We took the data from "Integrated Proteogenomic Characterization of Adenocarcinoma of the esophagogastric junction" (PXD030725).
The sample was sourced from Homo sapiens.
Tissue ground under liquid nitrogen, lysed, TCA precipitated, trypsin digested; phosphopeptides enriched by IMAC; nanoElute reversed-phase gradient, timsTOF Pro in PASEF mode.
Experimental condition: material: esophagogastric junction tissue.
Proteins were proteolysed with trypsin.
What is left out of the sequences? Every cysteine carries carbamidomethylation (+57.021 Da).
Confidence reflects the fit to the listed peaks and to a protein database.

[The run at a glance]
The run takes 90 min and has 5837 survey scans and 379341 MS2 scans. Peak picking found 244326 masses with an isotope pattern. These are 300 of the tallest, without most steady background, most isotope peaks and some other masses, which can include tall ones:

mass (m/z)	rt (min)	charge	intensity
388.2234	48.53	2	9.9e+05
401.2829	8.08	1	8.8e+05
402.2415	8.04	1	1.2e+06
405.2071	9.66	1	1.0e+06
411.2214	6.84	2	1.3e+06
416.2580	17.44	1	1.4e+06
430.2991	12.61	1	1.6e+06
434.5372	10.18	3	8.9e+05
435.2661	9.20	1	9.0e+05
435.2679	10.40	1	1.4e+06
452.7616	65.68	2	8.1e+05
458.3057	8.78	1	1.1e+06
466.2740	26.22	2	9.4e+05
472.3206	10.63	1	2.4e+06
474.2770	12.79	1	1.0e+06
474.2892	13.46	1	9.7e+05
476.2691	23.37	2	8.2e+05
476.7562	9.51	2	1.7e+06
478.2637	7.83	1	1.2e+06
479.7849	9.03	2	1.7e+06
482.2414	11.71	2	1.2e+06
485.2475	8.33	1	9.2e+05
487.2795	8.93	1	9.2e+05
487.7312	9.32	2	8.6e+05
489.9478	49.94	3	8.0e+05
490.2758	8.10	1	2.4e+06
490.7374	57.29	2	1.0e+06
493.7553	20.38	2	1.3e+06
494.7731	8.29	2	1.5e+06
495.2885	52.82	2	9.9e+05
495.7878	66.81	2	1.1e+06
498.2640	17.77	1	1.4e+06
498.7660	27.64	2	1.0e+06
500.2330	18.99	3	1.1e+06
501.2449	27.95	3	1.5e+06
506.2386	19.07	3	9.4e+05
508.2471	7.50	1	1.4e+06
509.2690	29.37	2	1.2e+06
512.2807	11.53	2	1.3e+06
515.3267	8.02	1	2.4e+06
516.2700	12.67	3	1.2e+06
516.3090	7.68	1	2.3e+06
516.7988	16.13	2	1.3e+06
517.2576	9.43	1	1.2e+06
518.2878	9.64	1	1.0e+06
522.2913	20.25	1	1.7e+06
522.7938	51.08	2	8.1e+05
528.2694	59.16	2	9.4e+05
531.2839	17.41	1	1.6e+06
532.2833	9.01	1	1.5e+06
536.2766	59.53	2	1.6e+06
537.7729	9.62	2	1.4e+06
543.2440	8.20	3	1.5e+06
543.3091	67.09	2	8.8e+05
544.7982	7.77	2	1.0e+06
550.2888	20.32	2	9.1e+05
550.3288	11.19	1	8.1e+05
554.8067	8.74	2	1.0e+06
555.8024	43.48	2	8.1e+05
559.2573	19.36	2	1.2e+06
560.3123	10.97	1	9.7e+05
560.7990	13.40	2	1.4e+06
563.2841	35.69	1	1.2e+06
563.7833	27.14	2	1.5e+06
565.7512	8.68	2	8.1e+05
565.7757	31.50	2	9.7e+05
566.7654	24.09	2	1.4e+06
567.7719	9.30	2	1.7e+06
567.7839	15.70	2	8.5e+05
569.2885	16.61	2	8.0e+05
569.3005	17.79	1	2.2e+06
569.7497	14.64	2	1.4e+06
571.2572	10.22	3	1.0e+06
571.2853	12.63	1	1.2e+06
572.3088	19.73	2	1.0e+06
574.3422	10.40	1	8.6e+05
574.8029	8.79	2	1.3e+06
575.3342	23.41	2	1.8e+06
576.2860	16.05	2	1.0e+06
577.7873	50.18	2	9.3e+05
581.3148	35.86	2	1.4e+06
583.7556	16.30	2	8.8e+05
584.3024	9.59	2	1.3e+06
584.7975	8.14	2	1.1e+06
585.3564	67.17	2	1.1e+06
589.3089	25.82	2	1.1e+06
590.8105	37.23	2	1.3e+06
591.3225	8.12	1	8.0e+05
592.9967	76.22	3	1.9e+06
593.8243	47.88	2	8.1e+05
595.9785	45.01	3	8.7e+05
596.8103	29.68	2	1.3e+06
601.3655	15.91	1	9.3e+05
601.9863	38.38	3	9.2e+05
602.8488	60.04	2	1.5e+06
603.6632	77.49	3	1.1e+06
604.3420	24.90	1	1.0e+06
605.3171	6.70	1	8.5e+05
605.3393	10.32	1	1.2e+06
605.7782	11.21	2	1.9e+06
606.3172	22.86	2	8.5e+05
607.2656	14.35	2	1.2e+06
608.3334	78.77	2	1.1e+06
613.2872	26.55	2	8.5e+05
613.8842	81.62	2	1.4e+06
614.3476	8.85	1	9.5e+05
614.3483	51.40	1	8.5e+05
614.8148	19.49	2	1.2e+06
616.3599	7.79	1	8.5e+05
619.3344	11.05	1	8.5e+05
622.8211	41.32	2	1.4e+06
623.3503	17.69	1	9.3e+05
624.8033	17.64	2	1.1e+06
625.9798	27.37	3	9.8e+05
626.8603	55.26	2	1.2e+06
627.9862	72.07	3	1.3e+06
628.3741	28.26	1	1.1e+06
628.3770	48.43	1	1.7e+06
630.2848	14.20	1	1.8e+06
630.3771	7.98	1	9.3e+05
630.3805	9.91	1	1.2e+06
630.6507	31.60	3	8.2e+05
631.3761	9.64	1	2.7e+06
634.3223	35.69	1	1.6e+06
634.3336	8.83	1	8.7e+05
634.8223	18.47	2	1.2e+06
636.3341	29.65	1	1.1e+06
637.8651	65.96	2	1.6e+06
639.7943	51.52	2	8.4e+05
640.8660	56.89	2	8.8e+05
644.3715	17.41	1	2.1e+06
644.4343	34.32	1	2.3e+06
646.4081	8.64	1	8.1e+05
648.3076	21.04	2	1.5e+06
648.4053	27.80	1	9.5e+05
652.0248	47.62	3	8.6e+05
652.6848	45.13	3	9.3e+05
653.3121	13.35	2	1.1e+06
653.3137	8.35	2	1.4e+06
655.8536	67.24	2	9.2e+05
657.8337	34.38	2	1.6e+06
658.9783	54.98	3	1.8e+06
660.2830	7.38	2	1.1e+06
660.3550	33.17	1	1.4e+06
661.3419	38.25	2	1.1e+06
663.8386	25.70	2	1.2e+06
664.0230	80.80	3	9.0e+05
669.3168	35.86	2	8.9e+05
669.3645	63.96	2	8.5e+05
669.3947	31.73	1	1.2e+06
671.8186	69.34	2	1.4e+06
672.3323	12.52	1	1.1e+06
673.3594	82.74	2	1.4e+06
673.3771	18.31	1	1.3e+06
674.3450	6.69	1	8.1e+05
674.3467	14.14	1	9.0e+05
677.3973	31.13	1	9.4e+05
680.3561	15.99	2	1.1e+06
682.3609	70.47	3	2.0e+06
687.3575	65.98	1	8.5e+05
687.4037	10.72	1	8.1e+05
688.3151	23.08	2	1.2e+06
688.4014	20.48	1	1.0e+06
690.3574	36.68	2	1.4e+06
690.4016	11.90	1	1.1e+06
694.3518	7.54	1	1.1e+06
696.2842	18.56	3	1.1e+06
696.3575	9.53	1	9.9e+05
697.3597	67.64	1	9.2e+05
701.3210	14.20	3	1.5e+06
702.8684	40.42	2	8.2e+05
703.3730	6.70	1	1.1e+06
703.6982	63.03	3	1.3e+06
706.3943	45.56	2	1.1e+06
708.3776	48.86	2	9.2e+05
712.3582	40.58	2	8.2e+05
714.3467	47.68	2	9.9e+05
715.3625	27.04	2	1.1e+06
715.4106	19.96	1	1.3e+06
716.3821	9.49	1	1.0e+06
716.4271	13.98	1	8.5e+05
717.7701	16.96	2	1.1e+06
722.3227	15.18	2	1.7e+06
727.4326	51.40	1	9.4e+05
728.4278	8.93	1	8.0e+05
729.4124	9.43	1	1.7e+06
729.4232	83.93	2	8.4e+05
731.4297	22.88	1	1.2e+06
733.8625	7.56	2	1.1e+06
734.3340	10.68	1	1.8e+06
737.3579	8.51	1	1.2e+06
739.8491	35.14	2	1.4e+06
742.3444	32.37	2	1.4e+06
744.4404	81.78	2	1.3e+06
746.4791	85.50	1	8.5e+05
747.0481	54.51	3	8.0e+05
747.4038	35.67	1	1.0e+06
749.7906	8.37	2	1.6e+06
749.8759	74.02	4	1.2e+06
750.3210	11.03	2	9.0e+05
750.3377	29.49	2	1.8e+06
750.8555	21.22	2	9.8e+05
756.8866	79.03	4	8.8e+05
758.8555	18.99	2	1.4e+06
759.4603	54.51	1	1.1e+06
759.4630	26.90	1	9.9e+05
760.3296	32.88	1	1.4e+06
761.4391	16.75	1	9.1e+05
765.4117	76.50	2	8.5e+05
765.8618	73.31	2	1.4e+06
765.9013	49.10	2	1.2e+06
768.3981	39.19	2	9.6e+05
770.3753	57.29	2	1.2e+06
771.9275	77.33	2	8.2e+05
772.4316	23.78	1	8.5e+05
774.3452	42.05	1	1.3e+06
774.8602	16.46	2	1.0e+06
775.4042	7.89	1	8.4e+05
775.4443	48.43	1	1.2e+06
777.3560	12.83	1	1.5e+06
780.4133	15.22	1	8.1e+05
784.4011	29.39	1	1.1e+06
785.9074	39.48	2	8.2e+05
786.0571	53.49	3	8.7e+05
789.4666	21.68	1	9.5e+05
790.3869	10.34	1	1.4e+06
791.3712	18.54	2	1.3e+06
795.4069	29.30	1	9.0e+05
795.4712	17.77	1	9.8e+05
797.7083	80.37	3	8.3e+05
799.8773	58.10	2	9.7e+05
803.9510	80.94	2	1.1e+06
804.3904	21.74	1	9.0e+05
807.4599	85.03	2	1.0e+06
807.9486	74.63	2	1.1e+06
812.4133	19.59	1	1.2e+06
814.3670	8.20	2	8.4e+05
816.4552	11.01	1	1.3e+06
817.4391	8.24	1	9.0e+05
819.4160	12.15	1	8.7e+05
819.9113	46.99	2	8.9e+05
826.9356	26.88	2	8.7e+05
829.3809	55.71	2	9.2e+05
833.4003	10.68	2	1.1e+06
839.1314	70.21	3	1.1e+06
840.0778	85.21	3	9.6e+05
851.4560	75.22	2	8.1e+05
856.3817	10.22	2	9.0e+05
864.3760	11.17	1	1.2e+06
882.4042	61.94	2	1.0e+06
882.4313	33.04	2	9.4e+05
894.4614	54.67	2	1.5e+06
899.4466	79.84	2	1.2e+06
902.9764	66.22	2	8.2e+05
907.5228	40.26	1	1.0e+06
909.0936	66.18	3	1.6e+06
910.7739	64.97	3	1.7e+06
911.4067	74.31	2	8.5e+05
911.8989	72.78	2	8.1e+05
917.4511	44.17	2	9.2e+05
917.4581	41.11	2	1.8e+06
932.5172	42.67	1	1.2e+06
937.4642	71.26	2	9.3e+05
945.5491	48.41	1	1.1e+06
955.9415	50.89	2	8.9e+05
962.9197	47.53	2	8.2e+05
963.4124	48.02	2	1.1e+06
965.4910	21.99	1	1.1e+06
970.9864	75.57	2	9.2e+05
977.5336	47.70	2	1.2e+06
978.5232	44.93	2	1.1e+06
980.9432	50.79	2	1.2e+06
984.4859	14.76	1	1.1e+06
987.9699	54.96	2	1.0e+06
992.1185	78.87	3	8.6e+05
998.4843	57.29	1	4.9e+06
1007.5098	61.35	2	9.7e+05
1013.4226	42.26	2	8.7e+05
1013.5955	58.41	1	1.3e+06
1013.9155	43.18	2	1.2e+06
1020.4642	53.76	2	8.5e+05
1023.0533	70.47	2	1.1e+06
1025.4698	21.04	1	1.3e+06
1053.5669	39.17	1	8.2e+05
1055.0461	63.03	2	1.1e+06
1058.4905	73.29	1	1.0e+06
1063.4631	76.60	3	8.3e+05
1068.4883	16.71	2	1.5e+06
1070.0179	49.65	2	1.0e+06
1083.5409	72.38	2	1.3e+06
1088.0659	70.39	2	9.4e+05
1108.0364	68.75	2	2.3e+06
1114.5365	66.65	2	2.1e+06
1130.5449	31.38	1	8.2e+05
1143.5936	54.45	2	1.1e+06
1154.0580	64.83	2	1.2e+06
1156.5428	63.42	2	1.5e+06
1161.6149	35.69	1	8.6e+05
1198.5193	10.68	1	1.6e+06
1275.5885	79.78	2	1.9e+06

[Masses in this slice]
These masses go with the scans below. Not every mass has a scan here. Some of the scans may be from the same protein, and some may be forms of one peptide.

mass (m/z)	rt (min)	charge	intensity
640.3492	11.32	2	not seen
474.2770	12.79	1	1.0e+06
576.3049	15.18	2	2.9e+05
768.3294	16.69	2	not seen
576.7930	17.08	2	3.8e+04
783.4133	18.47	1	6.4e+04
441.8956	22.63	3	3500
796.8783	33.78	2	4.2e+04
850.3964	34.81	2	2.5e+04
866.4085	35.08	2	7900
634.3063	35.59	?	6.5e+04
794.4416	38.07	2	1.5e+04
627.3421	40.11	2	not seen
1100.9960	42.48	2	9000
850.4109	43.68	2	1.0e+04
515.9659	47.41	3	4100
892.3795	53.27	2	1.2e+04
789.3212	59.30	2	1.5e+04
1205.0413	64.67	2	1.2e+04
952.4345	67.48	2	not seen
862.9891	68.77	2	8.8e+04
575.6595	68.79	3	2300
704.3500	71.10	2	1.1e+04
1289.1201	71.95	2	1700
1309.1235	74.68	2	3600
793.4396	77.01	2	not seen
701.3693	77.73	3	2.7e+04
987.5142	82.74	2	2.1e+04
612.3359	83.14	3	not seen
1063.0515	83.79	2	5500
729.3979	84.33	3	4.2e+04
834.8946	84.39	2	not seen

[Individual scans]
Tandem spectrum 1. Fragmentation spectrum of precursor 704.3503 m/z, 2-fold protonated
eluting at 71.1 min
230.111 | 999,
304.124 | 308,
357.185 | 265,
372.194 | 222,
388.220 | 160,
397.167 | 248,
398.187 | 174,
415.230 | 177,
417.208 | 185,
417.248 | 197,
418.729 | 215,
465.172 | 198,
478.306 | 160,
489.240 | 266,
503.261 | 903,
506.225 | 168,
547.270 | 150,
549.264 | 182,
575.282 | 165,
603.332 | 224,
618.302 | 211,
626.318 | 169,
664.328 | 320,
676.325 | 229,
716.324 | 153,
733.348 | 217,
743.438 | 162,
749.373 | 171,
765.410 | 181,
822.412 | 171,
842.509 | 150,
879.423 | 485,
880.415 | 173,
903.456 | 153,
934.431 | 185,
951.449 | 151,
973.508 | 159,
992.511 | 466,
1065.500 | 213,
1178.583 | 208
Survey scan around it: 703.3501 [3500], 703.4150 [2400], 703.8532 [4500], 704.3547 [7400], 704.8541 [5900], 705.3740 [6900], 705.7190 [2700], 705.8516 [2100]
Leading candidate: NLEGYVGFANLPN
Assignment confidence: 0.99
Source protein: Septin-7 (SEPTIN7, Q16181)
Fragment assignments:
y2 230.111
b4-NH3 397.167
b6 676.325
b7-NH3 716.324
b7 733.348
b8 880.415
b9-NH3 934.431
b9 951.449
b10 1065.500
b11 1178.583

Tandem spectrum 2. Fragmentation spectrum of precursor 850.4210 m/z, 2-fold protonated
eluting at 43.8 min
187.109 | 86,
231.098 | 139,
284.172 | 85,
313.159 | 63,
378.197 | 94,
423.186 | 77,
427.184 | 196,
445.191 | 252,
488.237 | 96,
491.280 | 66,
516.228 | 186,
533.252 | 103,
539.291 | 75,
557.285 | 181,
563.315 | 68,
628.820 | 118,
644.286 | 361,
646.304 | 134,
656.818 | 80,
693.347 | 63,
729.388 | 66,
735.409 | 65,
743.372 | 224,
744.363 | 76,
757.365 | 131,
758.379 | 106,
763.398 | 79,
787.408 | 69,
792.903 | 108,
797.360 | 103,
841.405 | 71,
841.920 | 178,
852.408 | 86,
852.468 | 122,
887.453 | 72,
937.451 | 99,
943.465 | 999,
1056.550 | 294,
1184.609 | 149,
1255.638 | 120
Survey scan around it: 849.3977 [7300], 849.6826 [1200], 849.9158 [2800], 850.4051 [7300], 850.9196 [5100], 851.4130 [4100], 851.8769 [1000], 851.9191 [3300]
Leading candidate: DVTEAQIGDTLCLHK
Assignment confidence: 0.99
Source protein: Translation factor GUF1, mitochondrial (GUF1, Q8N442)
Fragment assignments:
a2 187.109
internal TE 231.098
y2 284.172
b4-H2O 427.184
b4 445.191
a5 488.237
b5 516.228
y4 557.285
b6 644.286
y13++ 743.372
b7 757.365
y14++ 792.903
b8-NH3 797.360
prec-H2O++ 841.405
y8 943.465
y9 1056.550
y10 1184.609
y11 1255.638

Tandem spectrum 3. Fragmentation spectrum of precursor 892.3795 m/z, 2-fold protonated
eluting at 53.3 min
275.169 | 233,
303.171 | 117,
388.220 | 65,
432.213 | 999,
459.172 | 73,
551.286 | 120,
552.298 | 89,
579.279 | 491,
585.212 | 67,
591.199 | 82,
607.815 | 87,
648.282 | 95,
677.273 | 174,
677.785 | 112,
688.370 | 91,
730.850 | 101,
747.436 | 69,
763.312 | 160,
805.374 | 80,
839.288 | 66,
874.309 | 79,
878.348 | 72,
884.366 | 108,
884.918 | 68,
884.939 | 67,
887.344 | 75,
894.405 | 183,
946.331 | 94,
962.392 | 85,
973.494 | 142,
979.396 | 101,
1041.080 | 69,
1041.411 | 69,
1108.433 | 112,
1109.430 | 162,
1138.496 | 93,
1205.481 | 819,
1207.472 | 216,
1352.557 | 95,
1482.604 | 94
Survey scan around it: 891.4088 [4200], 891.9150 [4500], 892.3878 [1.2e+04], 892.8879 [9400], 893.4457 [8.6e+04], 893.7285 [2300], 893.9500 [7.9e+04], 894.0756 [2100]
Leading candidate: (+26.02)-IYEFPETDDEEENK
Assignment confidence: 0.90
Source protein: Septin-7 (SEPTIN7, Q16181)
Fragment assignments:
b2 303.171
b3 432.213
a4 551.286
b4 579.279
y5 648.282
y6 763.312
b6 805.374
y7 878.348
y8 979.396
y9 1108.433
y10 1205.481
y11 1352.557

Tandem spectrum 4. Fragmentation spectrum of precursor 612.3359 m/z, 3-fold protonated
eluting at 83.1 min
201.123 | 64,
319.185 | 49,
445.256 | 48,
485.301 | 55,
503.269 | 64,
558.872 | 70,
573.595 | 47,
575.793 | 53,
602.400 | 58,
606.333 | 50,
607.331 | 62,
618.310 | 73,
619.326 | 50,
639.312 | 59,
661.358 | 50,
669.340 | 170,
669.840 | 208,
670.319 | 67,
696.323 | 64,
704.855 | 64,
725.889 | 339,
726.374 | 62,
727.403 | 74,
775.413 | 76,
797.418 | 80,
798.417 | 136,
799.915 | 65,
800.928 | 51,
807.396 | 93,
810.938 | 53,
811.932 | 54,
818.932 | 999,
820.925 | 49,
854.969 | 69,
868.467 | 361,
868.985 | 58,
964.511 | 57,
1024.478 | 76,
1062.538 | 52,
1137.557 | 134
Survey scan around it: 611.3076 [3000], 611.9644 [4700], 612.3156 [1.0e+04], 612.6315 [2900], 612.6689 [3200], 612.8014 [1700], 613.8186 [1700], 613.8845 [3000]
Leading candidate: TVISPDPNLRIDEVAVP
Assignment confidence: 0.85
Other contenders: another sequence or form [0.15]
Source protein: DNA-directed RNA polymerase III subunit RPC1 (POLR3A, O14802)
Fragment assignments:
b2 201.123
prec-H2O+++ 606.333
b12++ 661.358
b14++ 775.413
b8-NH3 807.396
b15++ 810.938

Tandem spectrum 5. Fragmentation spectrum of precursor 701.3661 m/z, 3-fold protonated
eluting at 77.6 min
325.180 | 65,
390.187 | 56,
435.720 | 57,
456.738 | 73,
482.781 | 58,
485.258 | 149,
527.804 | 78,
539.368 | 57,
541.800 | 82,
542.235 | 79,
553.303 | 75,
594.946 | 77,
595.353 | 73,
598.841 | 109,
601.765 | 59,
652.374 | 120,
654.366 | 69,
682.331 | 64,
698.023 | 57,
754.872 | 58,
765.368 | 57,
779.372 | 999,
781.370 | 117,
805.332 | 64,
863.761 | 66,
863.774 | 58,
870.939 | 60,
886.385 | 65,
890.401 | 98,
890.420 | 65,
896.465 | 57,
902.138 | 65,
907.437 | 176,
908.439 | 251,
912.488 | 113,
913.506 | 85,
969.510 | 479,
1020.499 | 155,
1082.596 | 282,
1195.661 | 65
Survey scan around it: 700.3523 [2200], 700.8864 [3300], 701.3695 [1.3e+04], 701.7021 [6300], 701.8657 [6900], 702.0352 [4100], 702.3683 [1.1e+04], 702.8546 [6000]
Leading candidate: KGPNVVGPYGLLQPFADAMK
Assignment confidence: 0.90
Source protein: NADH-ubiquinone oxidoreductase chain 1 (MT-ND1, P03886)
Fragment assignments:
y7++ 390.187
b10++ 485.258
b11++ 541.800
b6 595.353
b7 652.374
y7 779.372
y8-NH3 890.401
y8 907.437
b9 912.488
b10 969.510
b11 1082.596

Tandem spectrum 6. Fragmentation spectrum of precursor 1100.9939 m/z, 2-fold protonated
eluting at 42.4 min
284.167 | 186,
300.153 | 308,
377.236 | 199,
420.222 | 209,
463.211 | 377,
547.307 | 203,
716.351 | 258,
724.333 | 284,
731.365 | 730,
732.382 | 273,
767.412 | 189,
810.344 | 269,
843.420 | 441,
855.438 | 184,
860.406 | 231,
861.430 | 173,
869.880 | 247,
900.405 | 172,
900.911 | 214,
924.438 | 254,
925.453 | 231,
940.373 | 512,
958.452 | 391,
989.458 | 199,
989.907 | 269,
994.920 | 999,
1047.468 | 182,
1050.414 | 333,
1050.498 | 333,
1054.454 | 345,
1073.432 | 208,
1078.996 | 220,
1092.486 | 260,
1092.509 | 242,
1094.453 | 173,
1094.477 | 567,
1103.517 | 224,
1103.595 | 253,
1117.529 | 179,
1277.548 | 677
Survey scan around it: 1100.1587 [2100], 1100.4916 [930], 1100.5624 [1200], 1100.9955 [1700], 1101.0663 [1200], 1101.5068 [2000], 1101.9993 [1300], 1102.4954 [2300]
Leading candidate: LVYSTCSLCQEENEDVVR
Assignment confidence: 0.90
Source protein: 28S rRNA (cytosine-C(5))-methyltransferase (NSUN5, Q96P11)
Fragment assignments:
b6 724.333
y6 731.365
y13-H2O++ 810.344
y7 860.406
y14++ 869.880
b8 924.438
y8 989.458
y16++ 994.920
prec-NH3++ 1092.486
y9 1117.529
y10 1277.548

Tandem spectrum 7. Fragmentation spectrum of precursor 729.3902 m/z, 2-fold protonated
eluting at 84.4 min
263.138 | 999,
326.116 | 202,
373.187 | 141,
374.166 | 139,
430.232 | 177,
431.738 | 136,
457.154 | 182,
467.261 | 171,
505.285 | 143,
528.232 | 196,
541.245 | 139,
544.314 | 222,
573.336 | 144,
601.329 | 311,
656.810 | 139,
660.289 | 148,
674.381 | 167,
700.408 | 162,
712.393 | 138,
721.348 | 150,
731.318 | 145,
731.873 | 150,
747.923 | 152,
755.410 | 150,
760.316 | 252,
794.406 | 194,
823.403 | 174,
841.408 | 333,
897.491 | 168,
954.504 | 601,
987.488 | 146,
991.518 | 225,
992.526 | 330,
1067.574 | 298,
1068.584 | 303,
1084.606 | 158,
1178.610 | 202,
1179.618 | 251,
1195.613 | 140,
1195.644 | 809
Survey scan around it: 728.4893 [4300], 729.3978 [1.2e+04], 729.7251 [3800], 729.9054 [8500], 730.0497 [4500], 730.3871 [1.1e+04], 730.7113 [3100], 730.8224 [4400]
Leading candidate: GPNVVGPYGLLQPF
Assignment confidence: 0.90
Source protein: NADH-ubiquinone oxidoreductase chain 1 (MT-ND1, P03886)
Fragment assignments:
y2 263.138
y3-H2O 373.187
y3-NH3 374.166
b5 467.261
y6 674.381
b9-H2O 823.403
b9 841.408
b10 954.504
y9 991.518
b11 1067.574
b11 isotope 1068.584
b12-NH3 1178.610
b12-NH3 isotope 1179.618
b12 1195.644

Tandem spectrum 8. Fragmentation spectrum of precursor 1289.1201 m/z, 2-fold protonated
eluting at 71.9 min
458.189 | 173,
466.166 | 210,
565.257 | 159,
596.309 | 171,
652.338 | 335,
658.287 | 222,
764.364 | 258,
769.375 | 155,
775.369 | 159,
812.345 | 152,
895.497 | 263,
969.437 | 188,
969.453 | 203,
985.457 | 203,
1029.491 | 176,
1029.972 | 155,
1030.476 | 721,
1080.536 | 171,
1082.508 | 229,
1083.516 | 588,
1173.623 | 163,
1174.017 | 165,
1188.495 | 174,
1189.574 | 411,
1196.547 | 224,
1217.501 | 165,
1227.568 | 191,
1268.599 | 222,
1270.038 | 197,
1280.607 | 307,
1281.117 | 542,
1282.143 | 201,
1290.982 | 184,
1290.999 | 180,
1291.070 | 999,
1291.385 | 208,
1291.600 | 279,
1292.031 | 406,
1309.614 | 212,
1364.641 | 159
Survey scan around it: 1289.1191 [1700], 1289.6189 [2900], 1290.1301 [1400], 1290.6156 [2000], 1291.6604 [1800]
Leading candidate: QAPGQGLEWMGIINPSGGSTSYAQK
Assignment confidence: 0.90
Source protein: Immunoglobulin heavy variable 1-46 (IGHV1-46, P01743)
Fragment assignments:
y5 596.309
b7 652.338
b8-NH3 764.364
y10 985.457
y11 1082.508
y23++ 1189.574
y12 1196.547
b12 1268.599
prec-NH3++ 1280.607
prec-NH3++ isotope 1281.117
y13 1309.614
b13-NH3 1364.641

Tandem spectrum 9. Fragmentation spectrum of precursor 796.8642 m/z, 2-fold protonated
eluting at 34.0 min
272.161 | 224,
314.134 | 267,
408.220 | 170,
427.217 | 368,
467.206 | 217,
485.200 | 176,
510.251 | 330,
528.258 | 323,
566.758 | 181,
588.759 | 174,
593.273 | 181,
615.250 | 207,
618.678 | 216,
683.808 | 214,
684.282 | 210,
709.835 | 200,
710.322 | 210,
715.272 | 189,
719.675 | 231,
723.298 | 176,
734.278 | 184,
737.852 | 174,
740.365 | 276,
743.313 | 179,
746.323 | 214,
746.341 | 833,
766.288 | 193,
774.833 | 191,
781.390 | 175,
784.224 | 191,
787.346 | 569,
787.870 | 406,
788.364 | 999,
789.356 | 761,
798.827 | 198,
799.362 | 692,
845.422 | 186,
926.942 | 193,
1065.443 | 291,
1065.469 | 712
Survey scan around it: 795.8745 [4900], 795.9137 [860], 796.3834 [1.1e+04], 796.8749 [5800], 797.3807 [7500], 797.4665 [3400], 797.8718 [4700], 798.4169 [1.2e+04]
Leading candidate: (+26.02)-ADTLTPEECQQFK
Assignment confidence: 0.35
Other contenders: another sequence or form [0.65]
Source protein: Septin-7 (SEPTIN7, Q16181), if the peptide is right
Fragment assignments:
b3 314.134
b4 427.217
b5-H2O 510.251
b5 528.258
y5 710.322
prec-H2O++ 787.870
prec-NH3++ 788.364
y8 1065.469

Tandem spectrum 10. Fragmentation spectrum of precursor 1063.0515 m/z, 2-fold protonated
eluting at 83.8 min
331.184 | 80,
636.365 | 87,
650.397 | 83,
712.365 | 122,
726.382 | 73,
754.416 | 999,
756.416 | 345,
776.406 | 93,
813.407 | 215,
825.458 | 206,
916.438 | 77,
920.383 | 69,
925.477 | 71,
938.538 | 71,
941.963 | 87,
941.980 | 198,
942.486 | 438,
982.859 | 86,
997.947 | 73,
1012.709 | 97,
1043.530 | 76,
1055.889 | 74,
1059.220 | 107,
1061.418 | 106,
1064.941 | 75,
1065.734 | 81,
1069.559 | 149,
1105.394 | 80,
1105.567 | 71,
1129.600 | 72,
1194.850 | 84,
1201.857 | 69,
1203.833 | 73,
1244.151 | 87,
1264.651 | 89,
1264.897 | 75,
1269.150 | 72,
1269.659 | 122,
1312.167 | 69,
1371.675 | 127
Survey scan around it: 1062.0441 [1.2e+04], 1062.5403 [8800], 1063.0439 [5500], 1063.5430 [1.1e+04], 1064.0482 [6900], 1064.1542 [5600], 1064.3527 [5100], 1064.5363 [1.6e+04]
Leading candidate: LEPLQMTWGMLAPPLGNTR
Assignment confidence: 0.90
Source protein: Serine/threonine-protein phosphatase 6 regulatory subunit 1 (PPP6R1, Q9UPN7)
Fragment assignments:
b6 712.365
y7 754.416
b7 813.407
y8 825.458
y9 938.538
y17++ 941.980
y17++ isotope 942.486
b12 1371.675

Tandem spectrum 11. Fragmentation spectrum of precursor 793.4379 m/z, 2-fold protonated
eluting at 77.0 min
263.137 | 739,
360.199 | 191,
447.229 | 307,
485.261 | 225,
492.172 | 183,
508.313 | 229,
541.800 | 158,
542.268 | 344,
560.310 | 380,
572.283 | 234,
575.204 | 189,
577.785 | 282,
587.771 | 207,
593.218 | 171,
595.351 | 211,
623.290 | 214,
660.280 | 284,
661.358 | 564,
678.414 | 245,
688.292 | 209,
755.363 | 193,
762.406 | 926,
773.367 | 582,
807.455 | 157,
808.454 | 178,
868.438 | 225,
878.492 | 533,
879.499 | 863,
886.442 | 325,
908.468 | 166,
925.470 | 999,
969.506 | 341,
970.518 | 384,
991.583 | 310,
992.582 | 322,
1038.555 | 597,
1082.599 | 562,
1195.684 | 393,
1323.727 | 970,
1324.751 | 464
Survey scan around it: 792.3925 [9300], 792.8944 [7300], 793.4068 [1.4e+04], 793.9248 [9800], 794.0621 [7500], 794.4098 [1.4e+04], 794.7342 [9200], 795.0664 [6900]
Relative to scan 7, this peptide measures about 128.10 Da heavier. Shared peaks include scan 7's y2. Shifted by that mass: scan 7's b5 to 595.351 (b6 here), b9 to 969.506 (b10 here), b10 to 1082.599 (b11 here), b11 to 1195.684 (b12 here), b12 to 1323.727 (b13 here).
Leading candidate: KGPNVVGPYGLLQPF
Assignment confidence: 0.80
Other contenders: another sequence or form [0.20]
Source protein: NADH-ubiquinone oxidoreductase chain 1 (MT-ND1, P03886), if the peptide is right
Fragment assignments:
y2 263.137
b10++ 485.261
b11++ 541.800
b6 595.351
b10 969.506
b10 isotope 970.518
b11 1082.599
b12 1195.684
b13 1323.727

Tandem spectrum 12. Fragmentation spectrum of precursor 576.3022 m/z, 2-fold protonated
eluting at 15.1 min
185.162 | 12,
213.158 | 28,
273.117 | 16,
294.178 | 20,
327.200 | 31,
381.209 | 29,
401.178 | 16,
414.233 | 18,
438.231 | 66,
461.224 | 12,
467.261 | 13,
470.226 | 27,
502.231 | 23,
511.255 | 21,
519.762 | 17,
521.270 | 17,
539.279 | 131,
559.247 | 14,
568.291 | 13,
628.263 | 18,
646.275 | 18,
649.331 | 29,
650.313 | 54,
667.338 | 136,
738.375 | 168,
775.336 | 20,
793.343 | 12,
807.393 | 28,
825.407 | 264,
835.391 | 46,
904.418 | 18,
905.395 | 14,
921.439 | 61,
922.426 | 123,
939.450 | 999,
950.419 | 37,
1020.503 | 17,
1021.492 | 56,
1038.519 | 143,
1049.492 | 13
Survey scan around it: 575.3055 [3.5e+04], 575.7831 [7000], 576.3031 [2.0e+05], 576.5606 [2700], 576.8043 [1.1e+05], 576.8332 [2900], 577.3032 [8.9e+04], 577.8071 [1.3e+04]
Leading candidate: IVNSAQTGSFK
Assignment confidence: 0.99
Source protein: ATP synthase F(0) complex subunit g, mitochondrial (ATP5MG, O75964)
Fragment assignments:
a2 185.162
b2 213.158
internal NSA 273.117
y2 294.178
b3 327.200
y3 381.209
internal NSAQ 401.178
b4 414.233
y4 438.231
y9-H2O++ 461.224
b5-H2O 467.261
y9++ 470.226
y10-NH3++ 511.255
y10++ 519.762
y5-H2O 521.270
y5 539.279
y6-H2O 649.331
y6-NH3 650.313
y6 667.338
y7 738.375
y8-H2O 807.393
y8 825.407
y9-H2O 921.439
y9-NH3 922.426
y9 939.450
y10-H2O 1020.503
y10-NH3 1021.492
y10 1038.519

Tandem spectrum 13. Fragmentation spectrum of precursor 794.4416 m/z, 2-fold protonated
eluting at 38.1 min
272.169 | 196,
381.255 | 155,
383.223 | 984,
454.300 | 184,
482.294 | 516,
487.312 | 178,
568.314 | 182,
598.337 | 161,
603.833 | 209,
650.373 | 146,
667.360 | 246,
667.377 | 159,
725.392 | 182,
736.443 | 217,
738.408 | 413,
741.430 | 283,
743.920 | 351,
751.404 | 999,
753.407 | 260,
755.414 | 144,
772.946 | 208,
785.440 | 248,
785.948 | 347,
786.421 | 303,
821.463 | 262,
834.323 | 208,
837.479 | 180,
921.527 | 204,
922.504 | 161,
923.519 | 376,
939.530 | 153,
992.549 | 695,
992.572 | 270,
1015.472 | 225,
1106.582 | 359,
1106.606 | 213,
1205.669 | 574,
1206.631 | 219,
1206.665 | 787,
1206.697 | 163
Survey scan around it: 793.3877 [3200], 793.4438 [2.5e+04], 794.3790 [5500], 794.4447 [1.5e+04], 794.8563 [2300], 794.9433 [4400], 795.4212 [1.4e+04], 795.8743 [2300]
Leading candidate: TPALVNAAVTYSKPR
Assignment confidence: 0.99
Source protein: ATP synthase F(0) complex subunit g, mitochondrial (ATP5MG, O75964)
Fragment assignments:
y2 272.169
b4 383.223
a5 454.300
b5 482.294
y5 650.373
b7 667.377
b8 738.408
y14++ 743.920
y6 751.404
prec-H2O++ 785.440
prec-NH3++ 785.948
b9 837.479
y8 921.527
y9 992.549
y10 1106.606
y11 1205.669
y11 isotope 1206.665

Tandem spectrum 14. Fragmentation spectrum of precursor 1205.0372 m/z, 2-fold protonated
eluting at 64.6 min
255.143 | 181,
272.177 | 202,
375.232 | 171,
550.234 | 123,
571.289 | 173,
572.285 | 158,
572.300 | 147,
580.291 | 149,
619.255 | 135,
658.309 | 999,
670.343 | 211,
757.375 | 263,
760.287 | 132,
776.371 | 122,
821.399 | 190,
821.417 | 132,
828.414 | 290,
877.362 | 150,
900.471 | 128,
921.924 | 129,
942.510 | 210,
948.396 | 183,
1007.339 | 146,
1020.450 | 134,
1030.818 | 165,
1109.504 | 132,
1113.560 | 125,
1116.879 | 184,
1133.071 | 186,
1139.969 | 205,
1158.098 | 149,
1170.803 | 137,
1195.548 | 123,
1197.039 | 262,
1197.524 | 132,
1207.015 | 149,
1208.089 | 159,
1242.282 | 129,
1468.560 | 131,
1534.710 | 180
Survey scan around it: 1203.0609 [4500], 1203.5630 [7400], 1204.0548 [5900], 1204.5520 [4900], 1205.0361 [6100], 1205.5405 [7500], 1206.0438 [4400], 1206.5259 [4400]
Leading candidate: AGVSCCELAEEDFLAVSPSDPR
Assignment confidence: 0.90
Source protein: 28S rRNA (cytosine-C(5))-methyltransferase (NSUN5, Q96P11)
Fragment assignments:
y2-NH3 255.143
y2 272.177
y5 571.289
y6 658.309
y7 757.375
y8 828.414
b8 877.362
b9 948.396
b13 1468.560

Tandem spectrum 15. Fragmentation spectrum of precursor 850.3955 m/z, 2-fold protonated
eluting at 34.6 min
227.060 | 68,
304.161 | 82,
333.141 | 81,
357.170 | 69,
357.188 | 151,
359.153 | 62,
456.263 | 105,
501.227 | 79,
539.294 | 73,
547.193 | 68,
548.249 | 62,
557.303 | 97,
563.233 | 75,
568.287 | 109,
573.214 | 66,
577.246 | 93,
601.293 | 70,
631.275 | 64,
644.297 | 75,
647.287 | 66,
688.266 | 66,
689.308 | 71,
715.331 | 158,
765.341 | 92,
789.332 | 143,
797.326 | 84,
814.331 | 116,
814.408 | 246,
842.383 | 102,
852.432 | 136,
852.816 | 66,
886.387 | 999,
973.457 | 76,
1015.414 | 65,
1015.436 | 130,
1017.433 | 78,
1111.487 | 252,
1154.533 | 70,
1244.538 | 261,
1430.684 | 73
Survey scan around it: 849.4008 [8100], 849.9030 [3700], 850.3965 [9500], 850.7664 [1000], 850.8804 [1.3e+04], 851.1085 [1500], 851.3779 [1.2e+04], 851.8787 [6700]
Leading candidate: VAWVTQEPPDSGEER
Assignment confidence: 0.99
Source protein: Serine/threonine-protein phosphatase 6 regulatory subunit 1 (PPP6R1, Q9UPN7)
Fragment assignments:
y2 304.161
b3 357.188
internal TQE 359.153
b4 456.263
b5-H2O 539.294
b5 557.303
y10-H2O++ 563.233
y5 577.246
y13++ 765.341
y7 789.332
b7 814.408
y8 886.387
y9 1015.436
y11 1244.538

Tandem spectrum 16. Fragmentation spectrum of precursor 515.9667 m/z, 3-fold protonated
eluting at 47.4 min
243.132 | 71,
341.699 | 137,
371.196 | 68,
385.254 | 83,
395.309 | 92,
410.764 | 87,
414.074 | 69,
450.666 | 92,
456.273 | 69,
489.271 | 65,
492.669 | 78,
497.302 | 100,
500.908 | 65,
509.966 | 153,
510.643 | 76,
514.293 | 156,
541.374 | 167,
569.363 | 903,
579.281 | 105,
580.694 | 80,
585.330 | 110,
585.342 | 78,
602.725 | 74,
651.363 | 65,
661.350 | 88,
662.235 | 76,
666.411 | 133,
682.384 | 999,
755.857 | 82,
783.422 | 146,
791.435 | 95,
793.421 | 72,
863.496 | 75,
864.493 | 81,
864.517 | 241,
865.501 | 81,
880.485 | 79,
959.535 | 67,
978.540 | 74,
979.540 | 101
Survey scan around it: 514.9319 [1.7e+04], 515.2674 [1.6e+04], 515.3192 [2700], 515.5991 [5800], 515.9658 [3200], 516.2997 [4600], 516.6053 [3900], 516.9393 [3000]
Leading candidate: KVELVPPTPAEIPR
Assignment confidence: 0.99
Source protein: ATP synthase F(0) complex subunit g, mitochondrial (ATP5MG, O75964)
Fragment assignments:
internal EL 243.132
y6++ 341.699
y3 385.254
y9++ 489.271
prec-H2O+++ 509.966
y4 514.293
b5 569.363
y5 585.330
y12-NH3++ 651.363
b6 666.411
y6 682.384
y7 783.422
b8 864.517
y8 880.485
y9-H2O 959.535

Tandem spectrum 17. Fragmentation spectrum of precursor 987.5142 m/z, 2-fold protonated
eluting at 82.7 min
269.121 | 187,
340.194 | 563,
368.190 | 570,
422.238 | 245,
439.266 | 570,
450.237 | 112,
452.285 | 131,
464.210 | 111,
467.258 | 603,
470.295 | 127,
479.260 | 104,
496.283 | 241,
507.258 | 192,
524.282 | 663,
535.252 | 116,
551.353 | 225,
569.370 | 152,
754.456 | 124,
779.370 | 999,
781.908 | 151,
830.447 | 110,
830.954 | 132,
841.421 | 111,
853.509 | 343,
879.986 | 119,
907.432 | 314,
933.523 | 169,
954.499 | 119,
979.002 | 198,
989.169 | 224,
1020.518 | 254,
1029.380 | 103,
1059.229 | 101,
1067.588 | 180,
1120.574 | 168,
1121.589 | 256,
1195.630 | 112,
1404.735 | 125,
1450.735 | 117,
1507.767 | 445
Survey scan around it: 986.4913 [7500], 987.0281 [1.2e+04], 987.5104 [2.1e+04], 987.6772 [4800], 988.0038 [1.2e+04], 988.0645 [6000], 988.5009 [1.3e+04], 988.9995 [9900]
Compared with scan 7, this peptide measures about 516.25 Da heavier. Shared peaks include scan 7's b5, b9, b10, b11 and b12. Moved by the same mass: scan 7's y2 to 779.370 (y7 here), y9 to 1507.767 (y14 here).
Leading candidate: GPNVVGPYGLLQPFADAMK
Assignment confidence: 0.98
Source protein: NADH-ubiquinone oxidoreductase chain 1 (MT-ND1, P03886)
Fragment assignments:
b3 269.121
a4 340.194
b4 368.190
a5 439.266
b5-NH3 450.237
internal LLQP 452.285
y4 464.210
b5 467.258
a6 496.283
b6-NH3 507.258
b6 524.282
y5 535.252
y7 779.370
b9 841.421
y8 907.432
b10 954.499
prec-NH3++ 979.002
y9 1020.518
b11 1067.588
b12 1195.630
y13 1450.735
y14 1507.767
Likely interfering peptide: ITVVGVGQVGMACAISILGK (2+), giving b5 470.295, b9 853.509, y11 1120.574, y14 1404.735

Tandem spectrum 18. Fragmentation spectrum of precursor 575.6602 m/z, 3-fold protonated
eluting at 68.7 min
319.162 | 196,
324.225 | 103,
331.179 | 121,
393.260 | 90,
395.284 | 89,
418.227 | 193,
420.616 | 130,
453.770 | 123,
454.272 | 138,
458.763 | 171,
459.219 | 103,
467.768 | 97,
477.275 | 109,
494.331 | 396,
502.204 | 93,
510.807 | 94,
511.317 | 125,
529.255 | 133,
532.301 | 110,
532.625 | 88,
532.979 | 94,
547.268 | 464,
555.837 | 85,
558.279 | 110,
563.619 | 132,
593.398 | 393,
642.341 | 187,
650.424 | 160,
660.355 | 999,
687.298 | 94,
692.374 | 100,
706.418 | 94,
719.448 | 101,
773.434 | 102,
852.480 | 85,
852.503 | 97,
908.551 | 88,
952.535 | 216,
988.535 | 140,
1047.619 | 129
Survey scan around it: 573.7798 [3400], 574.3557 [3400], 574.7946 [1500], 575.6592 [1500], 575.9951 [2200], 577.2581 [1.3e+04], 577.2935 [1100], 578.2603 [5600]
Leading candidate: LPLAVVGSNTIIEVN(+0.98)GK
Assignment confidence: 0.90
Source protein: Septin-7 (SEPTIN7, Q16181)
Fragment assignments:
y3 319.162
b3 324.225
y4 418.227
b5 494.331
y5-H2O 529.255
y5 547.268
y11-NH3++ 558.279
b6 593.398
y6-H2O 642.341
b7 650.424
y6 660.355
y14-H2O++ 692.374
b8-H2O 719.448
y7 773.434
b10 952.535
y9 988.535
b11-H2O 1047.619

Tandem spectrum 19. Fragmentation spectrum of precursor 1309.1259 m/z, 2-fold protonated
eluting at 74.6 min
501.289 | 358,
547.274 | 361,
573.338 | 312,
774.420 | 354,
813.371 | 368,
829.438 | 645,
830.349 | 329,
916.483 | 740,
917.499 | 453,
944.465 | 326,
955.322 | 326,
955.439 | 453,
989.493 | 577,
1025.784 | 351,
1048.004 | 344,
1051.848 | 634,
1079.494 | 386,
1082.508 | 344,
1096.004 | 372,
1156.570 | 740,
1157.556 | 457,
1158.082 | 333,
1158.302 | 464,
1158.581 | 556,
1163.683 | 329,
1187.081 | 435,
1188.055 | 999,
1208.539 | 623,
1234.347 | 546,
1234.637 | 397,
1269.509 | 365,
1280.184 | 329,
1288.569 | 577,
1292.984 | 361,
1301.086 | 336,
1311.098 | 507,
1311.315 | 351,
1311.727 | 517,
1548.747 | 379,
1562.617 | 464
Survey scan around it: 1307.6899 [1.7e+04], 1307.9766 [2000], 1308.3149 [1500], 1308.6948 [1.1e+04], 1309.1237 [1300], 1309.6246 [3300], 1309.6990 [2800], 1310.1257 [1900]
Leading candidate: ELPSEQQEQWEAFVSGPLAETNK
Assignment confidence: 0.60
Other contenders: another sequence or form [0.40]
Source protein: Serine/threonine-protein phosphatase 6 regulatory subunit 1 (PPP6R1, Q9UPN7), if the peptide is right
Fragment assignments:
y8 829.438
y9 916.483
y19++ 1096.004
y21++ 1188.055
y14 1548.747

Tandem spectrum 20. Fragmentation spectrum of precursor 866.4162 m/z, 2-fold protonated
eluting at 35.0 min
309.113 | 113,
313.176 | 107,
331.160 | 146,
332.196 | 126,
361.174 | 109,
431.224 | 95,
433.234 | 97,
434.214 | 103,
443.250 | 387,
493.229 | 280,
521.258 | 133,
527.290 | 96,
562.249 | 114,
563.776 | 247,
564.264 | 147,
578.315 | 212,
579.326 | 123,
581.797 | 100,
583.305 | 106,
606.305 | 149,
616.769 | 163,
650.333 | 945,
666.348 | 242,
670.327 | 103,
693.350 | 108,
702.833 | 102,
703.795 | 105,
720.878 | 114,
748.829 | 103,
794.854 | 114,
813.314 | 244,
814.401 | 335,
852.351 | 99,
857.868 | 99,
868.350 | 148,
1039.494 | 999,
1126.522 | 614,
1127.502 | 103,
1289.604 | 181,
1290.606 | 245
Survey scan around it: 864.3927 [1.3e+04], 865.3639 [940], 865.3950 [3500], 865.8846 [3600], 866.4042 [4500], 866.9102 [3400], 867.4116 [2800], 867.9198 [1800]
Leading candidate: LTDLYSPEYPGPSHR
Assignment confidence: 0.75
Other contenders: another sequence or form [0.25]
Source protein: Septin-7 (SEPTIN7, Q16181), if the peptide is right
Fragment assignments:
b4 443.250
internal TDLY 493.229
y10++ 563.776
a5 578.315
b5 606.305
y6 650.333
b6 693.350
y9 1039.494
y10 1126.522
y11 1289.604
y11 isotope 1290.606

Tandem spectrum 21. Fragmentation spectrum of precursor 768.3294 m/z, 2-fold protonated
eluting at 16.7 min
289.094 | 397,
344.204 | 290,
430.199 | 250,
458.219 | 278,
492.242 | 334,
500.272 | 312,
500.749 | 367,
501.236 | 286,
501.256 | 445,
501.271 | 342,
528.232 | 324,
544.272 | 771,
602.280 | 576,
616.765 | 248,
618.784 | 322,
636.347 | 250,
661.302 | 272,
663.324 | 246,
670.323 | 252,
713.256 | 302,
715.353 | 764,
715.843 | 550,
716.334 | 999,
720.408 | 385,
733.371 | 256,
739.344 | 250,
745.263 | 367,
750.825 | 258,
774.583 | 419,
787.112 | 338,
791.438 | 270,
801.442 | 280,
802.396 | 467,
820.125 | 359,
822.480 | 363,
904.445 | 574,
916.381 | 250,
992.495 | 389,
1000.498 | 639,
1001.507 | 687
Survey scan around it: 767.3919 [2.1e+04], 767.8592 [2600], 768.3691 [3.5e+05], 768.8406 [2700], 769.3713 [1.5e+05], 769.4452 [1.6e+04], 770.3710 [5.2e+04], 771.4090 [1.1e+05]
Leading candidate: TCCHIMLSQEEK
Assignment confidence: 0.60
Other contenders: another sequence or form [0.40]
Source protein: DNA-directed RNA polymerase III subunit RPC1 (POLR3A, O14802), if the peptide is right
Fragment assignments:
y5-H2O 602.280
y6-H2O 715.353
y6-NH3 716.334
y6 733.371
b7 916.381

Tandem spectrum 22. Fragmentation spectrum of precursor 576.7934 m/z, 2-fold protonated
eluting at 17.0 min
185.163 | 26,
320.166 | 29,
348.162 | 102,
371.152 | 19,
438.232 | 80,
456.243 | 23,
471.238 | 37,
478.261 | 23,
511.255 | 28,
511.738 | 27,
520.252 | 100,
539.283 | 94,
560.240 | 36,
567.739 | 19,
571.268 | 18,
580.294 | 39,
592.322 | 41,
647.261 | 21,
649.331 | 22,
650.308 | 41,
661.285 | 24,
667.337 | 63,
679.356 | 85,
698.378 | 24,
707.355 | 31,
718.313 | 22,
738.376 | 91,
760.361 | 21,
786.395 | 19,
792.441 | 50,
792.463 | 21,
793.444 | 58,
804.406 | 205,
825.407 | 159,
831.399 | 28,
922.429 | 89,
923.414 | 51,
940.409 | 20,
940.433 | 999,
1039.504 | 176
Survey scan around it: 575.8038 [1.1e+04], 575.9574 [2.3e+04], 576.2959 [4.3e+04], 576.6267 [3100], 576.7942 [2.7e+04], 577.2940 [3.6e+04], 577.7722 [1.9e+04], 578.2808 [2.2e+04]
Compared with scan 12, the neutral mass is about 0.98 Da heavier. The peaks in common include scan 12's y4, y5, y6, y7 and y8. Moved by the same mass, divided by the ion's charge: scan 12's y9 to 940.433, y10 to 1039.504, y10++ to 520.252.
Leading candidate: IVN(+0.98)SAQTGSFK
Assignment confidence: 0.99
Source protein: ATP synthase F(0) complex subunit g, mitochondrial (ATP5MG, O75964)
Fragment assignments:
a2 185.163
y4 438.232
y10-H2O++ 511.255
y10-NH3++ 511.738
y10++ 520.252
y5 539.283
y6-H2O 649.331
y6-NH3 650.308
y6 667.337
y7 738.376
y8 825.407
y9-H2O 922.429
y9-NH3 923.414
y9 940.433
y10 1039.504

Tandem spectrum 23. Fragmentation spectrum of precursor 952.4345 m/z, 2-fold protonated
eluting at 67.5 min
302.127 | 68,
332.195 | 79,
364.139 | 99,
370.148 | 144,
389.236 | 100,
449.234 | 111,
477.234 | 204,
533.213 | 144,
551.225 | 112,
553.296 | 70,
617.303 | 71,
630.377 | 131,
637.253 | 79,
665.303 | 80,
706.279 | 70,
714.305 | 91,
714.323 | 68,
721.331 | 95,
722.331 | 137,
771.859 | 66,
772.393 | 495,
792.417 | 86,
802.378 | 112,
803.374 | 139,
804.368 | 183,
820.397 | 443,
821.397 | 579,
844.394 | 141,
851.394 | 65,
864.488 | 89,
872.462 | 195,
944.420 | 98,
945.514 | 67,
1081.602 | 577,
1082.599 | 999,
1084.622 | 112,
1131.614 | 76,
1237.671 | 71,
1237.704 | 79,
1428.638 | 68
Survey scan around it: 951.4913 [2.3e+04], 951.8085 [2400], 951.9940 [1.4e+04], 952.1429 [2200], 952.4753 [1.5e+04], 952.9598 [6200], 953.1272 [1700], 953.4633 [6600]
Leading candidate: SEFLCCQDSFLQEIK
Assignment confidence: 0.90
Source protein: DNA-directed RNA polymerase III subunit RPC1 (POLR3A, O14802)
Fragment assignments:
y3 389.236
b4 477.234
y5 630.377
b5 637.253
y11++ 714.323
y13++ 844.394
y7 864.488

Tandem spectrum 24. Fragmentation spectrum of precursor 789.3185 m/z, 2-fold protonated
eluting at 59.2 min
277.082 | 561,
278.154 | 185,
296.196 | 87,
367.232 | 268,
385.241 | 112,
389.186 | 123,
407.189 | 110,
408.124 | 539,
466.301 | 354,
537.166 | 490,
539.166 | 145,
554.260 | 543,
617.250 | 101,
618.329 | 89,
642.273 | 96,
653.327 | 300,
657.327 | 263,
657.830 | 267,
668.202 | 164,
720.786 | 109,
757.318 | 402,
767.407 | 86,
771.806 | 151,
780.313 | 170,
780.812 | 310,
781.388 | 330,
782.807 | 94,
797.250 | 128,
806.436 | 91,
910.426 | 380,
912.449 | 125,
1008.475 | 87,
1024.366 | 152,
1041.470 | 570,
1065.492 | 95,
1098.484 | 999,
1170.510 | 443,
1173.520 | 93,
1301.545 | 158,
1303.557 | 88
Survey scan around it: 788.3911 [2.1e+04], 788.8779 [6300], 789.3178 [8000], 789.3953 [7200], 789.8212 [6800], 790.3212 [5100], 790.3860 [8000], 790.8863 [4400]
Leading candidate: M(+15.99)EMEMEQVFEMK
Assignment confidence: 0.99
Source protein: Septin-7 (SEPTIN7, Q16181)
Fragment assignments:
b2 277.082
y2 278.154
y3-H2O 389.186
y3 407.189
b3 408.124
b4 537.166
y4 554.260
y10-H2O++ 642.273
y5 653.327
b5 668.202
prec-CH4SO++ 757.318
prec-H2O++ 780.313
prec-NH3++ 780.812
y6 781.388
b6 797.250
y7 910.426
b8 1024.366
y8 1041.470
y9 1170.510
y10 1301.545

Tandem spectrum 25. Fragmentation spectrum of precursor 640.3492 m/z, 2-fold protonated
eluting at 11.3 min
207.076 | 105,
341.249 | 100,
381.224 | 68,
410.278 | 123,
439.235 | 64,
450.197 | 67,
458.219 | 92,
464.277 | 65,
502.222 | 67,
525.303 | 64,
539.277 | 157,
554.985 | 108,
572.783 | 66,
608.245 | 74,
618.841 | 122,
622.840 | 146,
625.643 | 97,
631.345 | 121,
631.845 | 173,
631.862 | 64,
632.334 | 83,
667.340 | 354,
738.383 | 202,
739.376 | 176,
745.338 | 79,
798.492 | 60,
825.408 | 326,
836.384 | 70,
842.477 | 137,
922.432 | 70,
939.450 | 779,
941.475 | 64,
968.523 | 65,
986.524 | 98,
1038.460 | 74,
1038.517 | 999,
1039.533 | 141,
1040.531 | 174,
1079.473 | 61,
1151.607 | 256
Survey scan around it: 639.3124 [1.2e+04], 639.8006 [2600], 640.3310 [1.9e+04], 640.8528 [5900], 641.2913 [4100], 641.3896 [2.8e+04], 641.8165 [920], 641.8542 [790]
Against scan 12, the neutral mass is about 128.09 Da heavier. The peaks in common include scan 12's y5, y6, y7, y8, y9 and y10. Moved by the same mass: that scan's b2 to 341.249 (b3 here).
Leading candidate: KIVNSAQTGSFK
Assignment confidence: 0.99
Source protein: ATP synthase F(0) complex subunit g, mitochondrial (ATP5MG, O75964)
Fragment assignments:
b3 341.249
b5-NH3 525.303
y5 539.277
prec-H2O++ 631.345
prec-NH3++ 631.845
y6 667.340
y7 738.383
y8 825.408
b8 842.477
y9-NH3 922.432
y9 939.450
b10-H2O 968.523
b10 986.524
y10 1038.517
y11 1151.607

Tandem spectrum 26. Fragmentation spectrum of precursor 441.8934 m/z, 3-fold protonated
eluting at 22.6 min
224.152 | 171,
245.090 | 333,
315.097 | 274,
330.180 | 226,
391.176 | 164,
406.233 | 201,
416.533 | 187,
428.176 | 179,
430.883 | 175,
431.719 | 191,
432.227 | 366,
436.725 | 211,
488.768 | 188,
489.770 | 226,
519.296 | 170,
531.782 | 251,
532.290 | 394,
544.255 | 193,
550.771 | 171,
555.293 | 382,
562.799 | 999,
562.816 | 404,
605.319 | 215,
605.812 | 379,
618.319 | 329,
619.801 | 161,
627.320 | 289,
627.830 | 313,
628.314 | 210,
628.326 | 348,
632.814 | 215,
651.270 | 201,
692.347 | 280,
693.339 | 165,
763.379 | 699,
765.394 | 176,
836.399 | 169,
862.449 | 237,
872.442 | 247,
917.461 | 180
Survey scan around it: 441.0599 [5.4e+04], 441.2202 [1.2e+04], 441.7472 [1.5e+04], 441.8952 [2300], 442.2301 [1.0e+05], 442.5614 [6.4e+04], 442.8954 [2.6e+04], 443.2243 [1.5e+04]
Leading candidate: NFSIVAHVDHGK
Assignment confidence: 0.99
Source protein: Translation factor GUF1, mitochondrial (GUF1, Q8N442)
Fragment assignments:
b2-NH3 245.090
y10++ 531.782
y5 555.293
y11++ 605.319
y6 692.347
y7 763.379
y8 862.449

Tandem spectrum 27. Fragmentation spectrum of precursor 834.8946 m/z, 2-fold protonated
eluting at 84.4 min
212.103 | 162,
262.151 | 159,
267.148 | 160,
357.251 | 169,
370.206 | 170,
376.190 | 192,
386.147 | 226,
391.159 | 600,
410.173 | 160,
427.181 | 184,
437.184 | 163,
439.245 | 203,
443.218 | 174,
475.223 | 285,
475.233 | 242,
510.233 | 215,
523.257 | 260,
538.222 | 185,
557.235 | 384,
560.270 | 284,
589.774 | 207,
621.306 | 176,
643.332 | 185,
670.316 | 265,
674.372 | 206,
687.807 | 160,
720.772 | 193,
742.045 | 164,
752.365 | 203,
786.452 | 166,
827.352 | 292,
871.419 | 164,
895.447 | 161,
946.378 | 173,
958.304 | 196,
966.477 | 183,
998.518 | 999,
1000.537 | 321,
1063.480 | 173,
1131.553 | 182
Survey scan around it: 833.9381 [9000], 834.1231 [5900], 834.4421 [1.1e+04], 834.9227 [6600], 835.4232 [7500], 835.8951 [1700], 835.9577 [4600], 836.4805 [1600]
Leading candidate: EFNFPEEAVLQQAF
Assignment confidence: 0.40
Other contenders: another sequence or form [0.60]
Source protein: Serine/threonine-protein phosphatase 6 regulatory subunit 1 (PPP6R1, Q9UPN7), if the peptide is right
Fragment assignments:
b3 391.159
y4-H2O 475.233
a4 510.233
b4 538.222
b8-H2O 946.378
b9 1063.480
y10 1131.553

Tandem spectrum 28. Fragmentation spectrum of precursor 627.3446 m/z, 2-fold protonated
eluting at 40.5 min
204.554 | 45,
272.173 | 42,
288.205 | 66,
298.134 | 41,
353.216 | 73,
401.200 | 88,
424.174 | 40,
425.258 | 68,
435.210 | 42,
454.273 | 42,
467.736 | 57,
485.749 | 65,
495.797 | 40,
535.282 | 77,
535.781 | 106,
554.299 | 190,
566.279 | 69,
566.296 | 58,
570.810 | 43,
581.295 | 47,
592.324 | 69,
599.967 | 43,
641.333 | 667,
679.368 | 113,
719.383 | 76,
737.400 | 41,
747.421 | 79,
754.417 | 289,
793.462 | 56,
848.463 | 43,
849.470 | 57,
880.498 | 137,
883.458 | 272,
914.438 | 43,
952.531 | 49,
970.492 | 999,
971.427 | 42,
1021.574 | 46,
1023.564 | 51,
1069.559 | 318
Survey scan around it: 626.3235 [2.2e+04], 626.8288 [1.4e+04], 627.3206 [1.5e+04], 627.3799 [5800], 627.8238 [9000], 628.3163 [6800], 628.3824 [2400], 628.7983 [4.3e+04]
Leading candidate: ALVSELSEHLR
Assignment confidence: 0.99
Source protein: F-BAR and double SH3 domains protein 1 (FCHSD1, Q86WN1)
Fragment assignments:
y2 288.205
b4-H2O 353.216
y3 425.258
y8++ 485.749
y9++ 535.282
y4 554.299
y5 641.333
y6 754.417
y7 883.458
y8 970.492
y9 1069.559

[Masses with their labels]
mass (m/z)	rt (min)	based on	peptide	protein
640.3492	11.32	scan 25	KIVNSAQTGSFK	ATP5MG
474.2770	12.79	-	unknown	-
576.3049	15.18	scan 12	IVNSAQTGSFK	ATP5MG
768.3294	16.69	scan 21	TCCHIMLSQEEK (uncertain)	POLR3A, if the peptide is right
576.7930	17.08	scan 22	IVN(+0.98)SAQTGSFK	ATP5MG
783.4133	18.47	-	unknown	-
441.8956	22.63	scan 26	NFSIVAHVDHGK	GUF1
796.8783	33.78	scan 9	(+26.02)-ADTLTPEECQQFK (only a guess)	SEPTIN7, if the peptide is right
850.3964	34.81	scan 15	VAWVTQEPPDSGEER	PPP6R1
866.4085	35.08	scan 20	LTDLYSPEYPGPSHR (uncertain)	SEPTIN7, if the peptide is right
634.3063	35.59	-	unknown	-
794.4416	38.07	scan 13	TPALVNAAVTYSKPR	ATP5MG
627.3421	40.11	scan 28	ALVSELSEHLR	FCHSD1
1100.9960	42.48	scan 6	LVYSTCSLCQEENEDVVR	NSUN5
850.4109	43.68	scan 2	DVTEAQIGDTLCLHK	GUF1
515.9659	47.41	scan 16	KVELVPPTPAEIPR	ATP5MG
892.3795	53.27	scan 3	(+26.02)-IYEFPETDDEEENK	SEPTIN7
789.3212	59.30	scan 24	M(+15.99)EMEMEQVFEMK	SEPTIN7
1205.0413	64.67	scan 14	AGVSCCELAEEDFLAVSPSDPR	NSUN5
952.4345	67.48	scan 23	SEFLCCQDSFLQEIK	POLR3A
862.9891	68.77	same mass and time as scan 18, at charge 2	LPLAVVGSNTIIEVN(+0.98)GK	SEPTIN7
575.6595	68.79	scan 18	LPLAVVGSNTIIEVN(+0.98)GK	SEPTIN7
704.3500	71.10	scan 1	NLEGYVGFANLPN	SEPTIN7
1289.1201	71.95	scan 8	QAPGQGLEWMGIINPSGGSTSYAQK	IGHV1-46
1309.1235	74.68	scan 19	ELPSEQQEQWEAFVSGPLAETNK (uncertain)	PPP6R1, if the peptide is right
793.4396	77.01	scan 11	KGPNVVGPYGLLQPF (uncertain)	MT-ND1, if the peptide is right
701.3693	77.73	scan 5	KGPNVVGPYGLLQPFADAMK	MT-ND1
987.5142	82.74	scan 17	GPNVVGPYGLLQPFADAMK	MT-ND1
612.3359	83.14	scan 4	TVISPDPNLRIDEVAVP	POLR3A
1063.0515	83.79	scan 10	LEPLQMTWGMLAPPLGNTR	PPP6R1
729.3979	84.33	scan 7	GPNVVGPYGLLQPF	MT-ND1
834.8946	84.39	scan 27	EFNFPEEAVLQQAF (only a guess)	PPP6R1, if the peptide is right

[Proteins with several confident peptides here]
- Scans 1, 3, 18 and 24: 4 peptides of Septin-7 (SEPTIN7, Q16181). These scans cover residues 26-38, 222-235, 244-260 and 353-364 of its 437 residues. Scans 9 and 20 may belong here too.
- Scans 2 and 26: 2 peptides of Translation factor GUF1, mitochondrial (GUF1, Q8N442). These scans cover residues 70-81 and 327-341 of its 669 residues.
- Scans 4 and 23: 2 peptides of DNA-directed RNA polymerase III subunit RPC1 (POLR3A, O14802). These scans cover residues 367-383 and 956-970 of its 1390 residues. Scan 21 may belong here too.
- Scans 5, 7 and 17: 3 peptides of NADH-ubiquinone oxidoreductase chain 1 (MT-ND1, P03886). These scans cover residues 35-54 of its 318 residues. Scan 11 may belong here too.
- Scans 6 and 14: 2 peptides of 28S rRNA (cytosine-C(5))-methyltransferase (NSUN5, Q96P11). These scans cover residues 274-295 and 354-371 of its 429 residues.
- Scans 10 and 15: 2 peptides of Serine/threonine-protein phosphatase 6 regulatory subunit 1 (PPP6R1, Q9UPN7). These scans cover residues 58-72 and 337-355 of its 881 residues. Scans 19 and 27 may belong here too.
- Scans 12, 13, 16, 22 and 25: 4 peptides of ATP synthase F(0) complex subunit g, mitochondrial (ATP5MG, O75964). These scans cover residues 12-26, 35-48 and 55-66 of its 103 residues.